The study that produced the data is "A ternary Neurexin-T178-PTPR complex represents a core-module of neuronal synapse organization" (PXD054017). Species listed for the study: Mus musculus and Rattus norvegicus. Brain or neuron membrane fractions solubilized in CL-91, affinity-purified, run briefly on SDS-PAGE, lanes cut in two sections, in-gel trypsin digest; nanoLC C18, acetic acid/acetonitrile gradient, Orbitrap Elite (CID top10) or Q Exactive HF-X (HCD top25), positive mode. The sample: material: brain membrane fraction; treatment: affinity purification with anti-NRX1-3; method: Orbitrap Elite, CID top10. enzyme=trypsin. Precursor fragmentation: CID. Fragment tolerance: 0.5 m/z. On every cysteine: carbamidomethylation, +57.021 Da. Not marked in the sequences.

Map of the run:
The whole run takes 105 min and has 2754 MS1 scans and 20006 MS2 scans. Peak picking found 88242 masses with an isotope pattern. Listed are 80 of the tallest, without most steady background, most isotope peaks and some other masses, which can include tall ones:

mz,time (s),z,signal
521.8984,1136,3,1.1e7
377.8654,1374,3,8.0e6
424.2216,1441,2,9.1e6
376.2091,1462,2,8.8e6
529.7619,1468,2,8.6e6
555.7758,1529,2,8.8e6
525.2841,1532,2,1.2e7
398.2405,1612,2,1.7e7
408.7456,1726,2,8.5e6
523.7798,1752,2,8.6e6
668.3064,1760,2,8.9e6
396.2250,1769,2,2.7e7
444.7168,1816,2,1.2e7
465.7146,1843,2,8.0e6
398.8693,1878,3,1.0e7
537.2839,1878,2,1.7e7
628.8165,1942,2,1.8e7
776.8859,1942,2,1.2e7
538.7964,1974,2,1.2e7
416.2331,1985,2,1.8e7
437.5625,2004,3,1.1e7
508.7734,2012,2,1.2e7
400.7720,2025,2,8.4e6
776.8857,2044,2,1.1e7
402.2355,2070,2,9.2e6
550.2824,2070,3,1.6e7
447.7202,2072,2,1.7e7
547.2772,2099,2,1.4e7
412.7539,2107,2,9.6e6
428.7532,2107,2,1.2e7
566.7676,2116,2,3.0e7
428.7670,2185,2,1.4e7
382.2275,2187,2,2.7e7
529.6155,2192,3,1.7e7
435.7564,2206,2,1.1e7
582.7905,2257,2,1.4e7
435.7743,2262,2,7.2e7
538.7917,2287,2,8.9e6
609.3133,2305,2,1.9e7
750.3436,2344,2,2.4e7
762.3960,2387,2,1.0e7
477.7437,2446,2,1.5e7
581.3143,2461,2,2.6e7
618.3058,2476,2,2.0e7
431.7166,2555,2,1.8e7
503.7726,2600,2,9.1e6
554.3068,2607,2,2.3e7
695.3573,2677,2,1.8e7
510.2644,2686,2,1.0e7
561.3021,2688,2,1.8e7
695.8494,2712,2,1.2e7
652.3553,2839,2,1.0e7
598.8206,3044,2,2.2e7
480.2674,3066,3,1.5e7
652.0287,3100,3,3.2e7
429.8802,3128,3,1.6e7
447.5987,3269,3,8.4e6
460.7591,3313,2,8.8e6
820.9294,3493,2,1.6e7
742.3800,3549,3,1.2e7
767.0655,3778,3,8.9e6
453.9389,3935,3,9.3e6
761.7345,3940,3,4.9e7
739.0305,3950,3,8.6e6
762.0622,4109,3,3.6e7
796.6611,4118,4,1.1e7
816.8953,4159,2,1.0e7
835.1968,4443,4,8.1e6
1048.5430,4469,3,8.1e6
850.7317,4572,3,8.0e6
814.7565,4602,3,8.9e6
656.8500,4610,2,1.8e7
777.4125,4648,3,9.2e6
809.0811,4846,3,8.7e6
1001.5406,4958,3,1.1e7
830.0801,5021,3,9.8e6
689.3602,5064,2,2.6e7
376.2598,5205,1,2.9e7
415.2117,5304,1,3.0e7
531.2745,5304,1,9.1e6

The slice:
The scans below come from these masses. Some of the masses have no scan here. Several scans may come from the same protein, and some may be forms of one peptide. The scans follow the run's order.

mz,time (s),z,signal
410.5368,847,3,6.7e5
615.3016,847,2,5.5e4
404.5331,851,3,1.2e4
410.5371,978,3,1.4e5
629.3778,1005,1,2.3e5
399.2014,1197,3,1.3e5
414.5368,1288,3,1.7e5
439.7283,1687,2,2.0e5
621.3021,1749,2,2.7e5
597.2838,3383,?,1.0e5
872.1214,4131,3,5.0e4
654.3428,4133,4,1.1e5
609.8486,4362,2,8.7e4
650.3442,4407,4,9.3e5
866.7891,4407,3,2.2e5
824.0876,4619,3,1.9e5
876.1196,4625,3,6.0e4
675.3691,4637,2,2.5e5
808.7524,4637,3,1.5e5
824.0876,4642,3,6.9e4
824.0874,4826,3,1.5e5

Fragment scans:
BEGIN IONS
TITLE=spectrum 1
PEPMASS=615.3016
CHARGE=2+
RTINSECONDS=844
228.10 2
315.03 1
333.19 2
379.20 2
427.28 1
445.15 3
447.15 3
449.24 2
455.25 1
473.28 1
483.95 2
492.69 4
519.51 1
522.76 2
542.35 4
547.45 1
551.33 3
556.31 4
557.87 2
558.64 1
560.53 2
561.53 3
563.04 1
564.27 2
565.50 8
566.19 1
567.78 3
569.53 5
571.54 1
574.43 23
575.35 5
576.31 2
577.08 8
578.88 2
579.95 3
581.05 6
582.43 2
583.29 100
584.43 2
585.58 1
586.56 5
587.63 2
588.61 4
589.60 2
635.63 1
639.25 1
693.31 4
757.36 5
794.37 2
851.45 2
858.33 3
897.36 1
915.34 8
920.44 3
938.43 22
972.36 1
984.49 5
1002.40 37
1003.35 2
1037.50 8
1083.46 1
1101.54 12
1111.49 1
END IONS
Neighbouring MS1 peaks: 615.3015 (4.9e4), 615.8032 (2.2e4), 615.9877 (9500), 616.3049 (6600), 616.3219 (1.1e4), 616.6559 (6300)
Candidates, best first:
1. KVSGTM[Oxidation]YNTGR 99%
Protein: Carbonic anhydrase-related protein 10 (Ca10, P61215)
Identified fragments: 447.15 y(4), 551.33 y(10)^2, 757.36 y(6), 858.33 y(7), 915.34 y(8), 984.49 y(9)-H2O, 1002.40 y(9), 1003.35 y(9)+i, 1037.50 b(10)-H2O, 1101.54 y(10)

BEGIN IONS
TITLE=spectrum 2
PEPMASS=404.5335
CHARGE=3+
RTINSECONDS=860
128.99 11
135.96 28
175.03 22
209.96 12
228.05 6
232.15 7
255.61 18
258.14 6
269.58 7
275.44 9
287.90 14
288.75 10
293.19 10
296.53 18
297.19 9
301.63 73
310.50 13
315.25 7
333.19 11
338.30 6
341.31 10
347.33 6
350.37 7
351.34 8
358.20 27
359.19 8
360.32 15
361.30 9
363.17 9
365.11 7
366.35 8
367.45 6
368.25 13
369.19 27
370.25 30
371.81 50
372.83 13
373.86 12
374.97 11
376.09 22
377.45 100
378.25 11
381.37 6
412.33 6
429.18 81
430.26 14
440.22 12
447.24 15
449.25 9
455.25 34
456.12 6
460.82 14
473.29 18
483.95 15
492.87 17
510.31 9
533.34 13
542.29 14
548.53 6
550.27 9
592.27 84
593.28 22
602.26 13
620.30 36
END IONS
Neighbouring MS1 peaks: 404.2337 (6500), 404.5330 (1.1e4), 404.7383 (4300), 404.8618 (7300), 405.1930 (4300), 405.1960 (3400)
Candidates, best first: unassigned

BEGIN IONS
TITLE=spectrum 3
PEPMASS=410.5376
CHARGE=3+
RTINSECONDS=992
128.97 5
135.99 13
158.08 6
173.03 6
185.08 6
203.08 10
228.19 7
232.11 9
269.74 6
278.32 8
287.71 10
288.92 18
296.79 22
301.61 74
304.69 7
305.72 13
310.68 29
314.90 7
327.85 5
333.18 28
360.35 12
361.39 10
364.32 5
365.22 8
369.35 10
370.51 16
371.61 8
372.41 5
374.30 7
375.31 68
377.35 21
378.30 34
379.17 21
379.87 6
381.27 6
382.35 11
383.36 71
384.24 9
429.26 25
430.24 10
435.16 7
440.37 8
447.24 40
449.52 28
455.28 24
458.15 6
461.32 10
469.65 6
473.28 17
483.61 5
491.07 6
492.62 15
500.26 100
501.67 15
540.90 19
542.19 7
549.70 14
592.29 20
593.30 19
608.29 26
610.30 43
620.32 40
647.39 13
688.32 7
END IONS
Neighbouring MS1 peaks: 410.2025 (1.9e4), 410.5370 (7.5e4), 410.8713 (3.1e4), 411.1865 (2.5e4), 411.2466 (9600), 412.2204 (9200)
Candidates, best first:
1. KVSGTM[Oxidation]YNTGR 99%
Protein: Carbonic anhydrase-related protein 10 (Ca10, P61215)
Identified fragments: 135.99 imm Y, 228.19 b(2), 232.11 y(2), 301.61 b(6)-H2O^2, 305.72 y(5)^2, 310.68 b(6)^2, 333.18 y(3), 383.36 b(7)-H2O^2, 429.26 y(4)-H2O, 447.24 y(4), 455.28 b(5)-H2O, 458.15 y(8)^2, 473.28 b(5), 501.67 y(9)^2, 610.30 y(5), 620.32 b(6)

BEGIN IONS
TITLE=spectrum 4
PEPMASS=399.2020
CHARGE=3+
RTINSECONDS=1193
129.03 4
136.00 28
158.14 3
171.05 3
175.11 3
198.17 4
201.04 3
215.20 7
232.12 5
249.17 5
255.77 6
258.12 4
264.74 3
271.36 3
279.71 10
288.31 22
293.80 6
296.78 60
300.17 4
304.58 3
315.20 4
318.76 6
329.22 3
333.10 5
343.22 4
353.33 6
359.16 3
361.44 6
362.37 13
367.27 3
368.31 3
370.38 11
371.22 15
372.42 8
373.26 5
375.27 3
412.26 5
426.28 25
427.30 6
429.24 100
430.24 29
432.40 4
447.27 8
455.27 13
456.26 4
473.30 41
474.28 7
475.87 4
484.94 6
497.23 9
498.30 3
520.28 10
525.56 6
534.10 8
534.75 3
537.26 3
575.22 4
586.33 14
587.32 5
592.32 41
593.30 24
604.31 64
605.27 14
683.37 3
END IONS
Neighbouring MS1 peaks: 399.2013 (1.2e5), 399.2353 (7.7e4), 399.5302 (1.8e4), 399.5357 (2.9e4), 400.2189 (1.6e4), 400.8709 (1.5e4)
Candidates, best first: no peptide assigned

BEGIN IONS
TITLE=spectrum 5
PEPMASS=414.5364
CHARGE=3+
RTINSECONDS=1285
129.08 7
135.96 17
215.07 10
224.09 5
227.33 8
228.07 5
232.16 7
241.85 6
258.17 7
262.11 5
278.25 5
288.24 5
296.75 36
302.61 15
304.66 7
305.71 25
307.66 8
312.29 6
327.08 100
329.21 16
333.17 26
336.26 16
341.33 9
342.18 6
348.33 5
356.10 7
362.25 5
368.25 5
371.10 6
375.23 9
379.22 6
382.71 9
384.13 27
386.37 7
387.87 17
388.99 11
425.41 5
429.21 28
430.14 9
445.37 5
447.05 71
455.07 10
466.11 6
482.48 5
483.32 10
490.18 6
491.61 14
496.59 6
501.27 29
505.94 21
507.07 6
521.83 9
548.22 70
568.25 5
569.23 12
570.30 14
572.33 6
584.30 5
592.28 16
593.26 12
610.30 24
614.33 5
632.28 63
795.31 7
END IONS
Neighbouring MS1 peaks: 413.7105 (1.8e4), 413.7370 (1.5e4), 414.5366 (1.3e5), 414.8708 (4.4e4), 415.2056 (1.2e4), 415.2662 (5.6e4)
Compared with scan 3, this peptide measures about 12.00 Da heavier. Shared peaks include scan 3's b(2), y(2), y(3), y(4), y(5) and y(5)^2. Moved by the same mass: scan 3's b(6) to 632.28.
Candidates, best first:
1. KVS[Formyl]GTMYNTGR 50%
2. KVSGT[Formyl]MYNTGR 25%
3. something else 25%
Protein: Carbonic anhydrase-related protein 10 (Ca10, P61215), if the peptide is right
Identified fragments for the leading candidate: 135.96 imm Y, 215.07 y(2)-NH3, 224.09 y(4)^2, 228.07 b(2), 232.16 y(2), 296.75 y(5)-H2O^2, 305.71 y(5)^2, 333.17 y(3), 371.10 y(6)^2, 429.21 y(4)-H2O, 447.05 y(4), 455.07 b(8)^2, 501.27 b(5), 505.94 b(9)^2, 548.22 y(10)-H2O^2, 592.28 y(5)-H2O, 610.30 y(5), 632.28 b(6), 795.31 b(7)

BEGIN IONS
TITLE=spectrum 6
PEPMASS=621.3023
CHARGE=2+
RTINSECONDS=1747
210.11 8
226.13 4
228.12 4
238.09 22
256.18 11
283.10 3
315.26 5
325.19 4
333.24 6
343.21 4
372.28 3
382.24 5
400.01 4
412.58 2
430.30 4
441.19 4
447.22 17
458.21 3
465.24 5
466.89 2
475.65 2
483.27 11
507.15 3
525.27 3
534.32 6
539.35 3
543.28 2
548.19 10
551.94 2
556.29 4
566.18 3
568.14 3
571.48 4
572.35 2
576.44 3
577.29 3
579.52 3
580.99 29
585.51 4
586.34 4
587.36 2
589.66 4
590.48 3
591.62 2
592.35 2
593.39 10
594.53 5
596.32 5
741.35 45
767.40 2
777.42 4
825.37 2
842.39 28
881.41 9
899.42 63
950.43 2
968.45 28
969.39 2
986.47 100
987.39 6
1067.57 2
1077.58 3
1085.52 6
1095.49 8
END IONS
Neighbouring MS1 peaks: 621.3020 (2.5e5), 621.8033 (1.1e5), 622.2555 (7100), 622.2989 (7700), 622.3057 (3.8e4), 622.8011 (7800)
Candidates, best first:
1. [Formyl]-KVSGTMYNTGR 85%
2. K[Formyl]VSGTMYNTGR 5%
Protein: Carbonic anhydrase-related protein 10 (Ca10, P61215)
Identified fragments for the leading candidate: 228.12 a(2), 238.09 b(2)-H2O, 256.18 b(2), 325.19 b(3)-H2O, 333.24 y(3), 343.21 b(3), 372.28 a(4), 382.24 b(4)-H2O, 430.30 y(4)-NH3, 447.22 y(4), 483.27 b(5)-H2O, 543.28 y(10)^2, 592.35 y(5)-H2O, 741.35 y(6), 767.40 a(7), 777.42 b(7)-H2O, 825.37 y(7)-NH3, 842.39 y(7), 881.41 y(8)-H2O or a(8), 899.42 y(8), 968.45 y(9)-H2O, 986.47 y(9), 987.39 y(9)+i, 1085.52 y(10)

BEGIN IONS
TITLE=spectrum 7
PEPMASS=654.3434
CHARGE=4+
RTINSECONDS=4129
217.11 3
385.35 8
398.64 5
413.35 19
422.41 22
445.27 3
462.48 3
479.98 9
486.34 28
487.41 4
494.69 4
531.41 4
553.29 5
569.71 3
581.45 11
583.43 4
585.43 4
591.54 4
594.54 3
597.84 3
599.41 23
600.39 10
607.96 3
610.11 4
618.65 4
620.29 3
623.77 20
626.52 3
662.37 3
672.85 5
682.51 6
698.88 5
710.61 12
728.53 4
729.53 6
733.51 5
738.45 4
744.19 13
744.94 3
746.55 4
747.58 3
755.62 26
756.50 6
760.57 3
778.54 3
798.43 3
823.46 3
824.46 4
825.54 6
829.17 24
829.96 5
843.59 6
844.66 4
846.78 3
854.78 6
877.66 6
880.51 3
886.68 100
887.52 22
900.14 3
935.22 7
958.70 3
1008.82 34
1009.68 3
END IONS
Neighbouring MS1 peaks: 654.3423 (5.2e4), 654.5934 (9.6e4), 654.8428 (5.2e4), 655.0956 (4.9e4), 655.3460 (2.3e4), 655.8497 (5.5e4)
Candidates, best first:
1. RQSPVNIETSHM[Oxidation]IFDPFLTPLR 99%
Protein: Carbonic anhydrase-related protein 10 (Ca10, P61215)
Identified fragments: 385.35 y(3), 422.41 y(7)^2, 479.98 y(8)^2, 486.34 y(4), 487.41 y(4)+i, 581.45 y(5)-H2O, 599.41 y(5), 600.39 y(5)+i, 623.77 b(16)^3, 682.51 b(6), 698.88 b(12)^2, 728.53 y(6)-H2O, 729.53 y(6)-NH3, 744.19 b(19)^3, 746.55 y(6), 755.62 b(13)^2, 778.54 b(7)-NH3, 825.54 y(7)-H2O, 829.17 b(14)^2, 843.59 y(7), 844.66 y(7)+i, 886.68 b(15)^2, 935.22 b(16)^2, 1008.82 b(17)^2

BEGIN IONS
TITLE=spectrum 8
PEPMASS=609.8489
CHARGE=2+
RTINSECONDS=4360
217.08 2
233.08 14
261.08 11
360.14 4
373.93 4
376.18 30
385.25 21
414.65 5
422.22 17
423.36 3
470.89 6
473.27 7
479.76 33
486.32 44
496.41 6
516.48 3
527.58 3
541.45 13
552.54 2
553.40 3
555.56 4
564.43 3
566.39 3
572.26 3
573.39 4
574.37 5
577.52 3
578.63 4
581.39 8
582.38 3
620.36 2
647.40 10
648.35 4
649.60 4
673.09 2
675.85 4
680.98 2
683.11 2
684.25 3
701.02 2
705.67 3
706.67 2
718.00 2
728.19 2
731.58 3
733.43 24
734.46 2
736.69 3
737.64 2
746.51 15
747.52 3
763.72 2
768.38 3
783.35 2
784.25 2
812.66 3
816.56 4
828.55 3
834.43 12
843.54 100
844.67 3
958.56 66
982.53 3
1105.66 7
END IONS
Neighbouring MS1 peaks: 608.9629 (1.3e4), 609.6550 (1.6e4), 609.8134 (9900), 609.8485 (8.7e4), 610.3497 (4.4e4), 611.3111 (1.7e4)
Against scan 7, the neutral mass is about 1395.66 Da lighter. Shared peaks include that scan's y(3), y(4), y(6), y(7), y(7)^2 and y(8)^2.
Candidates, best first:
1. IFDPFLTPLR 99%
Protein: Carbonic anhydrase-related protein 10 (Ca10, P61215)
Identified fragments: 233.08 a(2), 261.08 b(2), 376.18 b(3), 385.25 y(3), 422.22 y(7)^2, 473.27 b(4), 479.76 y(8)^2, 486.32 y(4), 581.39 y(5)-H2O, 620.36 b(5), 733.43 b(6), 734.46 b(6)+i, 746.51 y(6), 747.52 y(6)+i, 834.43 b(7), 843.54 y(7), 844.67 y(7)+i, 958.56 y(8), 1105.66 y(9)

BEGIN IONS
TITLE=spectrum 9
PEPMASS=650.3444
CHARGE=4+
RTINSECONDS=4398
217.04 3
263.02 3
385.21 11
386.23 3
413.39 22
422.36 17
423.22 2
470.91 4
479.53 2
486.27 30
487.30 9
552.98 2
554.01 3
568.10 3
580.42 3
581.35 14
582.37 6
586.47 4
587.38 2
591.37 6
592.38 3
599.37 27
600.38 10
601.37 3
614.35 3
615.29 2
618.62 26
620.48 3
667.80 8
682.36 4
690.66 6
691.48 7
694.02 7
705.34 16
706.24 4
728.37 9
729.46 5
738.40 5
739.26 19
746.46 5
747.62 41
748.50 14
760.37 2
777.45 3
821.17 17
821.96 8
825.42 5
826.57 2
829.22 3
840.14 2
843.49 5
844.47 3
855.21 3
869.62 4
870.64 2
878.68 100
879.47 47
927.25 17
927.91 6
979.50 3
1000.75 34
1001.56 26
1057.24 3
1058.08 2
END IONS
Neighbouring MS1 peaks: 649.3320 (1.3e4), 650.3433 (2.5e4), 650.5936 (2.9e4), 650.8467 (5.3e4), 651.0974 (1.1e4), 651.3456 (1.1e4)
Compared with scan 7, the neutral mass is about 16.00 Da lighter. Recurring here: that scan's b(6), y(3), y(4), y(5), y(6), y(7) and y(7)^2. Moved by the same mass, divided by the ion's charge: scan 7's b(13)^2 to 747.62, b(14)^2 to 821.17, b(15)^2 to 878.68, b(16)^2 to 927.25, b(16)^3 to 618.62.
Candidates, best first:
1. RQSPVNIETSHMIFDPFLTPLR 90%
Protein: Carbonic anhydrase-related protein 10 (Ca10, P61215)
Identified fragments: 385.21 y(3), 386.23 y(3)+i, 422.36 y(7)^2, 486.27 y(4), 487.30 y(4)+i, 581.35 y(5)-H2O, 599.37 y(5), 600.38 y(5)+i, 618.62 b(16)^3, 682.36 b(6), 728.37 y(6)-H2O, 746.46 y(6), 747.62 b(13)^2, 777.45 b(7)-H2O, 821.17 b(14)^2, 825.42 y(7)-H2O, 826.57 y(7)-H2O+i, 843.49 y(7), 844.47 y(7)+i, 878.68 b(15)^2, 927.25 b(16)^2, 1000.75 b(17)^2

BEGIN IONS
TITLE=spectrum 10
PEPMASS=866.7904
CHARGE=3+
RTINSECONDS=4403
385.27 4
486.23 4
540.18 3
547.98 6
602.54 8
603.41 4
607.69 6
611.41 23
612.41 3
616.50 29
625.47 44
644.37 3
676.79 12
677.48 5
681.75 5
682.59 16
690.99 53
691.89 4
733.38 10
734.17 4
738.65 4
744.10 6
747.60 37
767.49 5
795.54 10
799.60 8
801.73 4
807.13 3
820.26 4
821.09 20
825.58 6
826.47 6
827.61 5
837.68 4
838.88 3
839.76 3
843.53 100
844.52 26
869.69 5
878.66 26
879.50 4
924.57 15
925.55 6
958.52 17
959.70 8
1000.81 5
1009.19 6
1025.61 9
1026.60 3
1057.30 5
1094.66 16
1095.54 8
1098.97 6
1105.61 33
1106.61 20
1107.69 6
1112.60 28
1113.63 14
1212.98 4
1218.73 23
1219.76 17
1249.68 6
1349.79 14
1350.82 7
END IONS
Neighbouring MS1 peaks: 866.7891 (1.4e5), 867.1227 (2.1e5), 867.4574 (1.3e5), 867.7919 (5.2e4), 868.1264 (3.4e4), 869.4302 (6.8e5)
The same neutral mass as scan 9, in a different charge state and at about the same time. Shared peaks include scan 9's b(13)^2, b(14)^2, b(15)^2, y(3), y(4) and y(7).
Candidates, best first:
1. RQSPVNIETSHMIFDPFLTPLR 99%
Protein: Carbonic anhydrase-related protein 10 (Ca10, P61215)
Identified fragments: 385.27 y(3), 486.23 y(4), 616.50 b(11)-H2O^2, 625.47 b(11)^2, 690.99 b(12)^2, 744.10 y(12)^2, 747.60 b(13)^2, 767.49 a(7), 795.54 b(7), 821.09 b(14)^2, 825.58 y(7)-H2O, 843.53 y(7), 844.52 y(7)+i, 878.66 b(15)^2, 924.57 b(8), 925.55 b(8)+i, 958.52 y(8), 959.70 y(8)+i, 1025.61 b(9), 1026.60 b(9)+i, 1094.66 b(10)-H2O, 1095.54 b(10)-H2O+i, 1105.61 y(9), 1106.61 y(9)+i, 1112.60 b(10), 1113.63 b(10)+i, 1218.73 y(10), 1219.76 y(10)+i, 1249.68 b(11), 1349.79 y(11), 1350.82 y(11)+i

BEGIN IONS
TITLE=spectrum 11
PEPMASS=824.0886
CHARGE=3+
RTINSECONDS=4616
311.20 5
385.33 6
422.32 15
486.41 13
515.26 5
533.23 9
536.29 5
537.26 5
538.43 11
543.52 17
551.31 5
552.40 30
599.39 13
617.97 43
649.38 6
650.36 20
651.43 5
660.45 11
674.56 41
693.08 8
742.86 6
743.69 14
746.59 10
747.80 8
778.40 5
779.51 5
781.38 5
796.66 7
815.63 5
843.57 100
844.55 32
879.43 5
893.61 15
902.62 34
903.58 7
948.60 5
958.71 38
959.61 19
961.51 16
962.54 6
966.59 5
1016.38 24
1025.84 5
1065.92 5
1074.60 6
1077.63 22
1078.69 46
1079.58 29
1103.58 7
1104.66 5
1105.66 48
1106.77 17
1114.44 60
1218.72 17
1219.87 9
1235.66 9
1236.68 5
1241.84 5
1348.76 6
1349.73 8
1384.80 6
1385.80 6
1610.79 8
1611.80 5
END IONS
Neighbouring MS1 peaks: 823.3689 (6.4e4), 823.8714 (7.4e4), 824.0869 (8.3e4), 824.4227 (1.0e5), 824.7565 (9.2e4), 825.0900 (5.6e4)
Relative to scan 9, the neutral mass is about 128.10 Da lighter. Recurring here: that scan's y(3), y(4), y(5), y(6) and y(7).
Candidates, best first:
1. QS[Formyl]PVNIETSHMIFDPFLTPLR 60%
2. [Formyl]-QSPVNIETSHMIFDPFLTPLR 25%
3. something else 15%
Protein: Carbonic anhydrase-related protein 10 (Ca10, P61215)
Identified fragments for the leading candidate: 385.33 y(3), 422.32 y(7)^2 or b(4)-H2O, 486.41 y(4), 536.29 b(5)-H2O, 552.40 b(10)-H2O^2, 599.39 y(5), 617.97 b(11)-H2O^2, 649.38 b(6)-H2O, 650.36 b(6)-NH3, 651.43 b(6)-NH3+i, 674.56 b(12)-H2O^2, 746.59 y(6), 843.57 y(7), 844.55 y(7)+i, 879.43 b(8)-H2O, 893.61 y(15)-H2O^2, 902.62 y(15)^2, 958.71 y(8), 959.61 y(8)+i, 966.59 b(9)-H2O, 1016.38 y(17)^2, 1103.58 b(10)-H2O, 1104.66 b(10)-H2O+i, 1105.66 y(9), 1106.77 y(9)+i, 1114.44 y(19)^2, 1218.72 y(10), 1219.87 y(10)+i, 1348.76 b(12)-NH3, 1349.73 y(11), 1610.79 b(14)-NH3, 1611.80 b(14)-NH3+i

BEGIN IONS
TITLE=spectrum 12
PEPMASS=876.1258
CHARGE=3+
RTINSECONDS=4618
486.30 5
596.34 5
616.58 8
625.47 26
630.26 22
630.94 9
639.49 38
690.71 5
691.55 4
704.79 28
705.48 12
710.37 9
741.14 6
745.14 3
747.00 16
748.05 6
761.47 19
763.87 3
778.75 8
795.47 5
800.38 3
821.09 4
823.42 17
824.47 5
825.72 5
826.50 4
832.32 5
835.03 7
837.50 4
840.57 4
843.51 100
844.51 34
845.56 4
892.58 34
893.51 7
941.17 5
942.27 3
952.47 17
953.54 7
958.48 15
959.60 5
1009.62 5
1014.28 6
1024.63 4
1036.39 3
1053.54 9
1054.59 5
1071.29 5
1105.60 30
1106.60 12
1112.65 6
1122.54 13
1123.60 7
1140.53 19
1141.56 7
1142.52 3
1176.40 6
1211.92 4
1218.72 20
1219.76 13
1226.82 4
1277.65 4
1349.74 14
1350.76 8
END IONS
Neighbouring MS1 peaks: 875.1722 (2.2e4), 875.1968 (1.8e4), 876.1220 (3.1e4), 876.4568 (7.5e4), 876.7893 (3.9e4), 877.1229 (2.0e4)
Relative to scan 10, this peptide measures about 28.01 Da heavier. Shared peaks include scan 10's y(4), y(7), y(8), y(9), y(10) and y(11). Shifted by that mass: that scan's b(7) to 823.42, b(8) to 952.47, b(9) to 1053.54, b(10) to 1140.53, b(11) to 1277.65.
Candidates, best first:
1. [Formyl]-RQSPVNIETSHMIFDPFLTPLR 50%
2. RQS[Formyl]PVNIETSHMIFDPFLTPLR 30%
3. something else 20%
Protein: Carbonic anhydrase-related protein 10 (Ca10, P61215), if the peptide is right
Identified fragments for the leading candidate: 486.30 y(4), 596.34 b(5), 630.26 b(11)-H2O^2, 639.49 b(11)^2, 704.79 b(12)^2, 710.37 b(6), 761.47 b(13)^2, 795.47 a(7), 823.42 b(7), 824.47 b(7)+i, 835.03 b(14)^2, 843.51 y(7), 844.51 y(7)+i, 892.58 b(15)^2, 941.17 b(16)^2, 952.47 b(8), 953.54 b(8)+i, 958.48 y(8), 959.60 y(8)+i, 1053.54 b(9), 1054.59 b(9)+i, 1105.60 y(9), 1106.60 y(9)+i, 1122.54 b(10)-H2O, 1140.53 b(10), 1141.56 b(10)+i, 1218.72 y(10), 1219.76 y(10)+i, 1226.82 b(21)^2, 1277.65 b(11), 1349.74 y(11), 1350.76 y(11)+i

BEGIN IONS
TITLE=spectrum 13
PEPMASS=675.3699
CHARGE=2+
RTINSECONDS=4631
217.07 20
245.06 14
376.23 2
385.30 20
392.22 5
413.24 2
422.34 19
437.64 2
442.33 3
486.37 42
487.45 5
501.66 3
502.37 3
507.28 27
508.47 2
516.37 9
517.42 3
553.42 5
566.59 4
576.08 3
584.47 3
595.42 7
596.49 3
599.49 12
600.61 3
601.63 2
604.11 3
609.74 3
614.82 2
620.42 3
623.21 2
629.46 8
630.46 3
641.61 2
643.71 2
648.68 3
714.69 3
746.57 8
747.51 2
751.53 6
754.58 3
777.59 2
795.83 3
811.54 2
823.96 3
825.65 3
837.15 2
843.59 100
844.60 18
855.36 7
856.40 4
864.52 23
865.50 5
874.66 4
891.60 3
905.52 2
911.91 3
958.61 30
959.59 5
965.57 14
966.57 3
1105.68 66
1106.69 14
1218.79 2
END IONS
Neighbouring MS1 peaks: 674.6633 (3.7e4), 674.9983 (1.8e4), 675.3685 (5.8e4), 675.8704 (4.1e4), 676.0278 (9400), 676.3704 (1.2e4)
Relative to scan 8, this peptide measures about 131.04 Da heavier. Recurring here: scan 8's y(3), y(4), y(6), y(7), y(7)^2, y(8) and y(9). Moved by the same mass: that scan's b(2) to 392.22 (b(3) here), b(3) to 507.28 (b(4) here), b(5) to 751.53 (b(6) here), b(6) to 864.52 (b(7) here), b(7) to 965.57 (b(8) here).
Candidates, best first:
1. MIFDPFLTPLR 99%
Protein: Carbonic anhydrase-related protein 10 (Ca10, P61215)
Identified fragments: 217.07 a(2), 245.06 b(2), 385.30 y(3), 392.22 b(3), 422.34 y(7)^2, 486.37 y(4), 487.45 y(4)+i, 507.28 b(4), 508.47 b(4)+i, 553.42 y(9)^2, 599.49 y(5), 600.61 y(5)+i, 746.57 y(6), 747.51 y(6)+i, 751.53 b(6), 825.65 y(7)-H2O, 843.59 y(7), 844.60 y(7)+i, 864.52 b(7), 865.50 b(7)+i, 958.61 y(8), 959.59 y(8)+i, 965.57 b(8), 966.57 b(8)+i, 1105.68 y(9), 1106.69 y(9)+i, 1218.79 y(10)

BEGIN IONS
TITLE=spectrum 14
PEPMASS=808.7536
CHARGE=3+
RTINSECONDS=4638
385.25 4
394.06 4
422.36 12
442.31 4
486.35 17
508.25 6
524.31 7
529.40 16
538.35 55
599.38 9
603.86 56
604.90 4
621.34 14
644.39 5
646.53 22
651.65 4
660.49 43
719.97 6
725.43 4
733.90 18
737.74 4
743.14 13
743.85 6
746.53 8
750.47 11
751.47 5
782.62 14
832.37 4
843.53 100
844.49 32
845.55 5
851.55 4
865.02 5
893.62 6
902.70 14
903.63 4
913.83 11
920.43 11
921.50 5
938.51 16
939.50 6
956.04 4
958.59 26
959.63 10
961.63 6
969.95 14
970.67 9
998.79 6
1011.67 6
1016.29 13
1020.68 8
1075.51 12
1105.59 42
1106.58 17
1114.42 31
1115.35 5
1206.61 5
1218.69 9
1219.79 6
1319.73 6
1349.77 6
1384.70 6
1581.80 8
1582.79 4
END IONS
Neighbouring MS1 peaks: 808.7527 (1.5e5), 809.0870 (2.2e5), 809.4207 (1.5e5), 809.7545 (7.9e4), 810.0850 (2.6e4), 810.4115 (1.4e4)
Compared with scan 9, the neutral mass is about 174.11 Da lighter. The peaks in common include scan 9's y(3), y(4), y(5), y(6), y(7) and y(7)^2. Shifted by that mass, divided by the ion's charge: that scan's b(6) to 508.25 (b(5) here), b(13)^2 to 660.49 (b(12)^2 here), b(14)^2 to 733.90 (b(13)^2 here), b(17)^2 to 913.83 (b(16)^2 here).
Candidates, best first:
1. QS[Dehydrated]PVNIETSHMIFDPFLTPLR 60%
2. QSPVNIET[Dehydrated]SHMIFDPFLTPLR 10%
3. QSPVNIETS[Dehydrated]HMIFDPFLTPLR 10%
4. something else 20%
Protein: Carbonic anhydrase-related protein 10 (Ca10, P61215)
Identified fragments for the leading candidate: 385.25 y(3), 422.36 y(7)^2, 486.35 y(4), 508.25 b(5), 529.40 b(10)-H2O^2, 538.35 b(10)^2, 599.38 y(5), 603.86 b(11)^2, 621.34 b(6), 660.49 b(12)^2, 733.90 b(13)^2, 743.14 y(19)^3, 743.85 y(12)^2, 746.53 y(6), 750.47 b(7), 751.47 b(7)+i, 782.62 b(14)-H2O^2, 843.53 y(7), 844.49 y(7)+i, 851.55 b(8), 893.62 y(15)-H2O^2, 902.70 y(15)^2, 913.83 b(16)^2, 920.43 b(9)-H2O, 938.51 b(9), 939.50 b(9)+i, 958.59 y(8), 959.63 y(8)+i, 969.95 b(17)^2, 1011.67 b(18)-H2O^2, 1016.29 y(17)^2, 1020.68 b(18)^2, 1075.51 b(10), 1105.59 y(9), 1106.58 y(9)+i, 1114.42 y(19)^2, 1206.61 b(11), 1218.69 y(10), 1219.79 y(10)+i, 1319.73 b(12), 1349.77 y(11), 1581.80 b(14), 1582.79 b(14)+i

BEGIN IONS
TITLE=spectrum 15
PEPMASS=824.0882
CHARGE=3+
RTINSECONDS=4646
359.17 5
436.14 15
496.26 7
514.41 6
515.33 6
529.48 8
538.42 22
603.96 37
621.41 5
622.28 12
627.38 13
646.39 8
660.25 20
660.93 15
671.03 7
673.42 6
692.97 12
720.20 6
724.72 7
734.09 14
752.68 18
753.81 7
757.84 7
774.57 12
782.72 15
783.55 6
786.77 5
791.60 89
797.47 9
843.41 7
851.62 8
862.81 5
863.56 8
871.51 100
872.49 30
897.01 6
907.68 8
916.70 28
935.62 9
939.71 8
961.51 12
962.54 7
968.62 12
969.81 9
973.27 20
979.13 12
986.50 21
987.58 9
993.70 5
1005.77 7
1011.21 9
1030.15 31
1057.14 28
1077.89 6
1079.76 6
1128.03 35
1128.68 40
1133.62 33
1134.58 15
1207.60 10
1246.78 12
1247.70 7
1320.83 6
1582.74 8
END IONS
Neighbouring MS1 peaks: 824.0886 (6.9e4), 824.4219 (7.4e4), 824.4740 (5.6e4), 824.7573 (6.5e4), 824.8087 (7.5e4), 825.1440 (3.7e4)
Candidates, best first: unidentified

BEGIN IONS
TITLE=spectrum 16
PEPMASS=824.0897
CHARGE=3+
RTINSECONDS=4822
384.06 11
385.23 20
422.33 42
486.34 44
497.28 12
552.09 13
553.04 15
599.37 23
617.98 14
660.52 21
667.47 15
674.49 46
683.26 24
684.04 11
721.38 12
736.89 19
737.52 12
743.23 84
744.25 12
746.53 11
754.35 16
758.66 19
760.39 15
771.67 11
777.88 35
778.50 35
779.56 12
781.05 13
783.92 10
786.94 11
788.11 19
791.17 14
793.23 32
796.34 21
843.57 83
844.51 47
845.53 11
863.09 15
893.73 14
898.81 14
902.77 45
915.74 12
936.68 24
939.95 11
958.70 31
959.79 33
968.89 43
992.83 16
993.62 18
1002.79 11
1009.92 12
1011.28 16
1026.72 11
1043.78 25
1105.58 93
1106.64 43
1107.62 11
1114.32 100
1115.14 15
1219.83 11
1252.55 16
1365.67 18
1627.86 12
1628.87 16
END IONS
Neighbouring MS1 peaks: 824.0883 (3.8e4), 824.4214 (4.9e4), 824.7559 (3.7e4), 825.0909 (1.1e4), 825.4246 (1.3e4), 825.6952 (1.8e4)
Compared with scan 9, the neutral mass is about 128.10 Da lighter. Shared peaks include scan 9's y(3), y(4), y(5), y(6), y(7) and y(7)^2. Shifted by that mass, divided by the ion's charge: scan 9's b(13)^2 to 683.26 (b(12)^2 here), b(16)^2 to 863.09 (b(15)^2 here), b(17)^2 to 936.68 (b(16)^2 here).
Candidates, best first:
1. [Formyl]-QSPVNIETSHMIFDPFLTPLR 75%
2. QS[Formyl]PVNIETSHMIFDPFLTPLR 10%
Protein: Carbonic anhydrase-related protein 10 (Ca10, P61215)
Identified fragments for the leading candidate: 385.23 y(3), 422.33 y(7)^2, 486.34 y(4), 599.37 y(5), 617.98 b(11)-H2O^2, 667.47 b(6), 674.49 b(12)-H2O^2, 683.26 b(12)^2, 743.23 y(19)^3, 746.53 y(6), 778.50 y(13)-H2O^2 or b(7)-H2O, 796.34 b(7), 843.57 y(7), 844.51 y(7)+i, 863.09 b(15)^2, 902.77 y(15)^2, 936.68 b(16)^2, 958.70 y(8) or y(16)^2, 992.83 b(17)^2, 1043.78 b(18)^2, 1105.58 y(9), 1106.64 y(9)+i, 1114.32 y(19)^2, 1252.55 b(11), 1365.67 b(12), 1627.86 b(14)

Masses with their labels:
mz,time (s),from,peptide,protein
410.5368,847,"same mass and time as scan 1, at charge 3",KVSGTM[Oxidation]YNTGR,Ca10
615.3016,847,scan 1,KVSGTM[Oxidation]YNTGR,Ca10
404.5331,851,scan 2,unlabelled,-
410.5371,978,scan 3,KVSGTM[Oxidation]YNTGR,Ca10
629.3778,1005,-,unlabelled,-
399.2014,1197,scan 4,unlabelled,-
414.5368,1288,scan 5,KVS[Formyl]GTMYNTGR (uncertain),"Ca10, if the peptide is right"
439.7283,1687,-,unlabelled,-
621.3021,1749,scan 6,[Formyl]-KVSGTMYNTGR (site uncertain),Ca10
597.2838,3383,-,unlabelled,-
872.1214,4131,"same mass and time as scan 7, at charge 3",RQSPVNIETSHM[Oxidation]IFDPFLTPLR,Ca10
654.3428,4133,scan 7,RQSPVNIETSHM[Oxidation]IFDPFLTPLR,Ca10
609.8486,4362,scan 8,IFDPFLTPLR,Ca10
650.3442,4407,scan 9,RQSPVNIETSHMIFDPFLTPLR,Ca10
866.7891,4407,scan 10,RQSPVNIETSHMIFDPFLTPLR,Ca10
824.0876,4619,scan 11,QS[Formyl]PVNIETSHMIFDPFLTPLR (site uncertain),Ca10
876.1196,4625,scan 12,[Formyl]-RQSPVNIETSHMIFDPFLTPLR (uncertain),"Ca10, if the peptide is right"
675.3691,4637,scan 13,MIFDPFLTPLR,Ca10
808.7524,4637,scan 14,QS[Dehydrated]PVNIETSHMIFDPFLTPLR (site uncertain),Ca10
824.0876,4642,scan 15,unlabelled,-
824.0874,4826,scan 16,[Formyl]-QSPVNIETSHMIFDPFLTPLR (site uncertain),Ca10

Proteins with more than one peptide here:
- Scans 1, 3, 6, 7, 8, 9, 10, 11, 13, 14 and 16: 5 peptides of Carbonic anhydrase-related protein 10 (Ca10, P61215). These scans cover residues 65-86 and 93-103 of its 328 residues. Scans 5 and 12 may belong here too.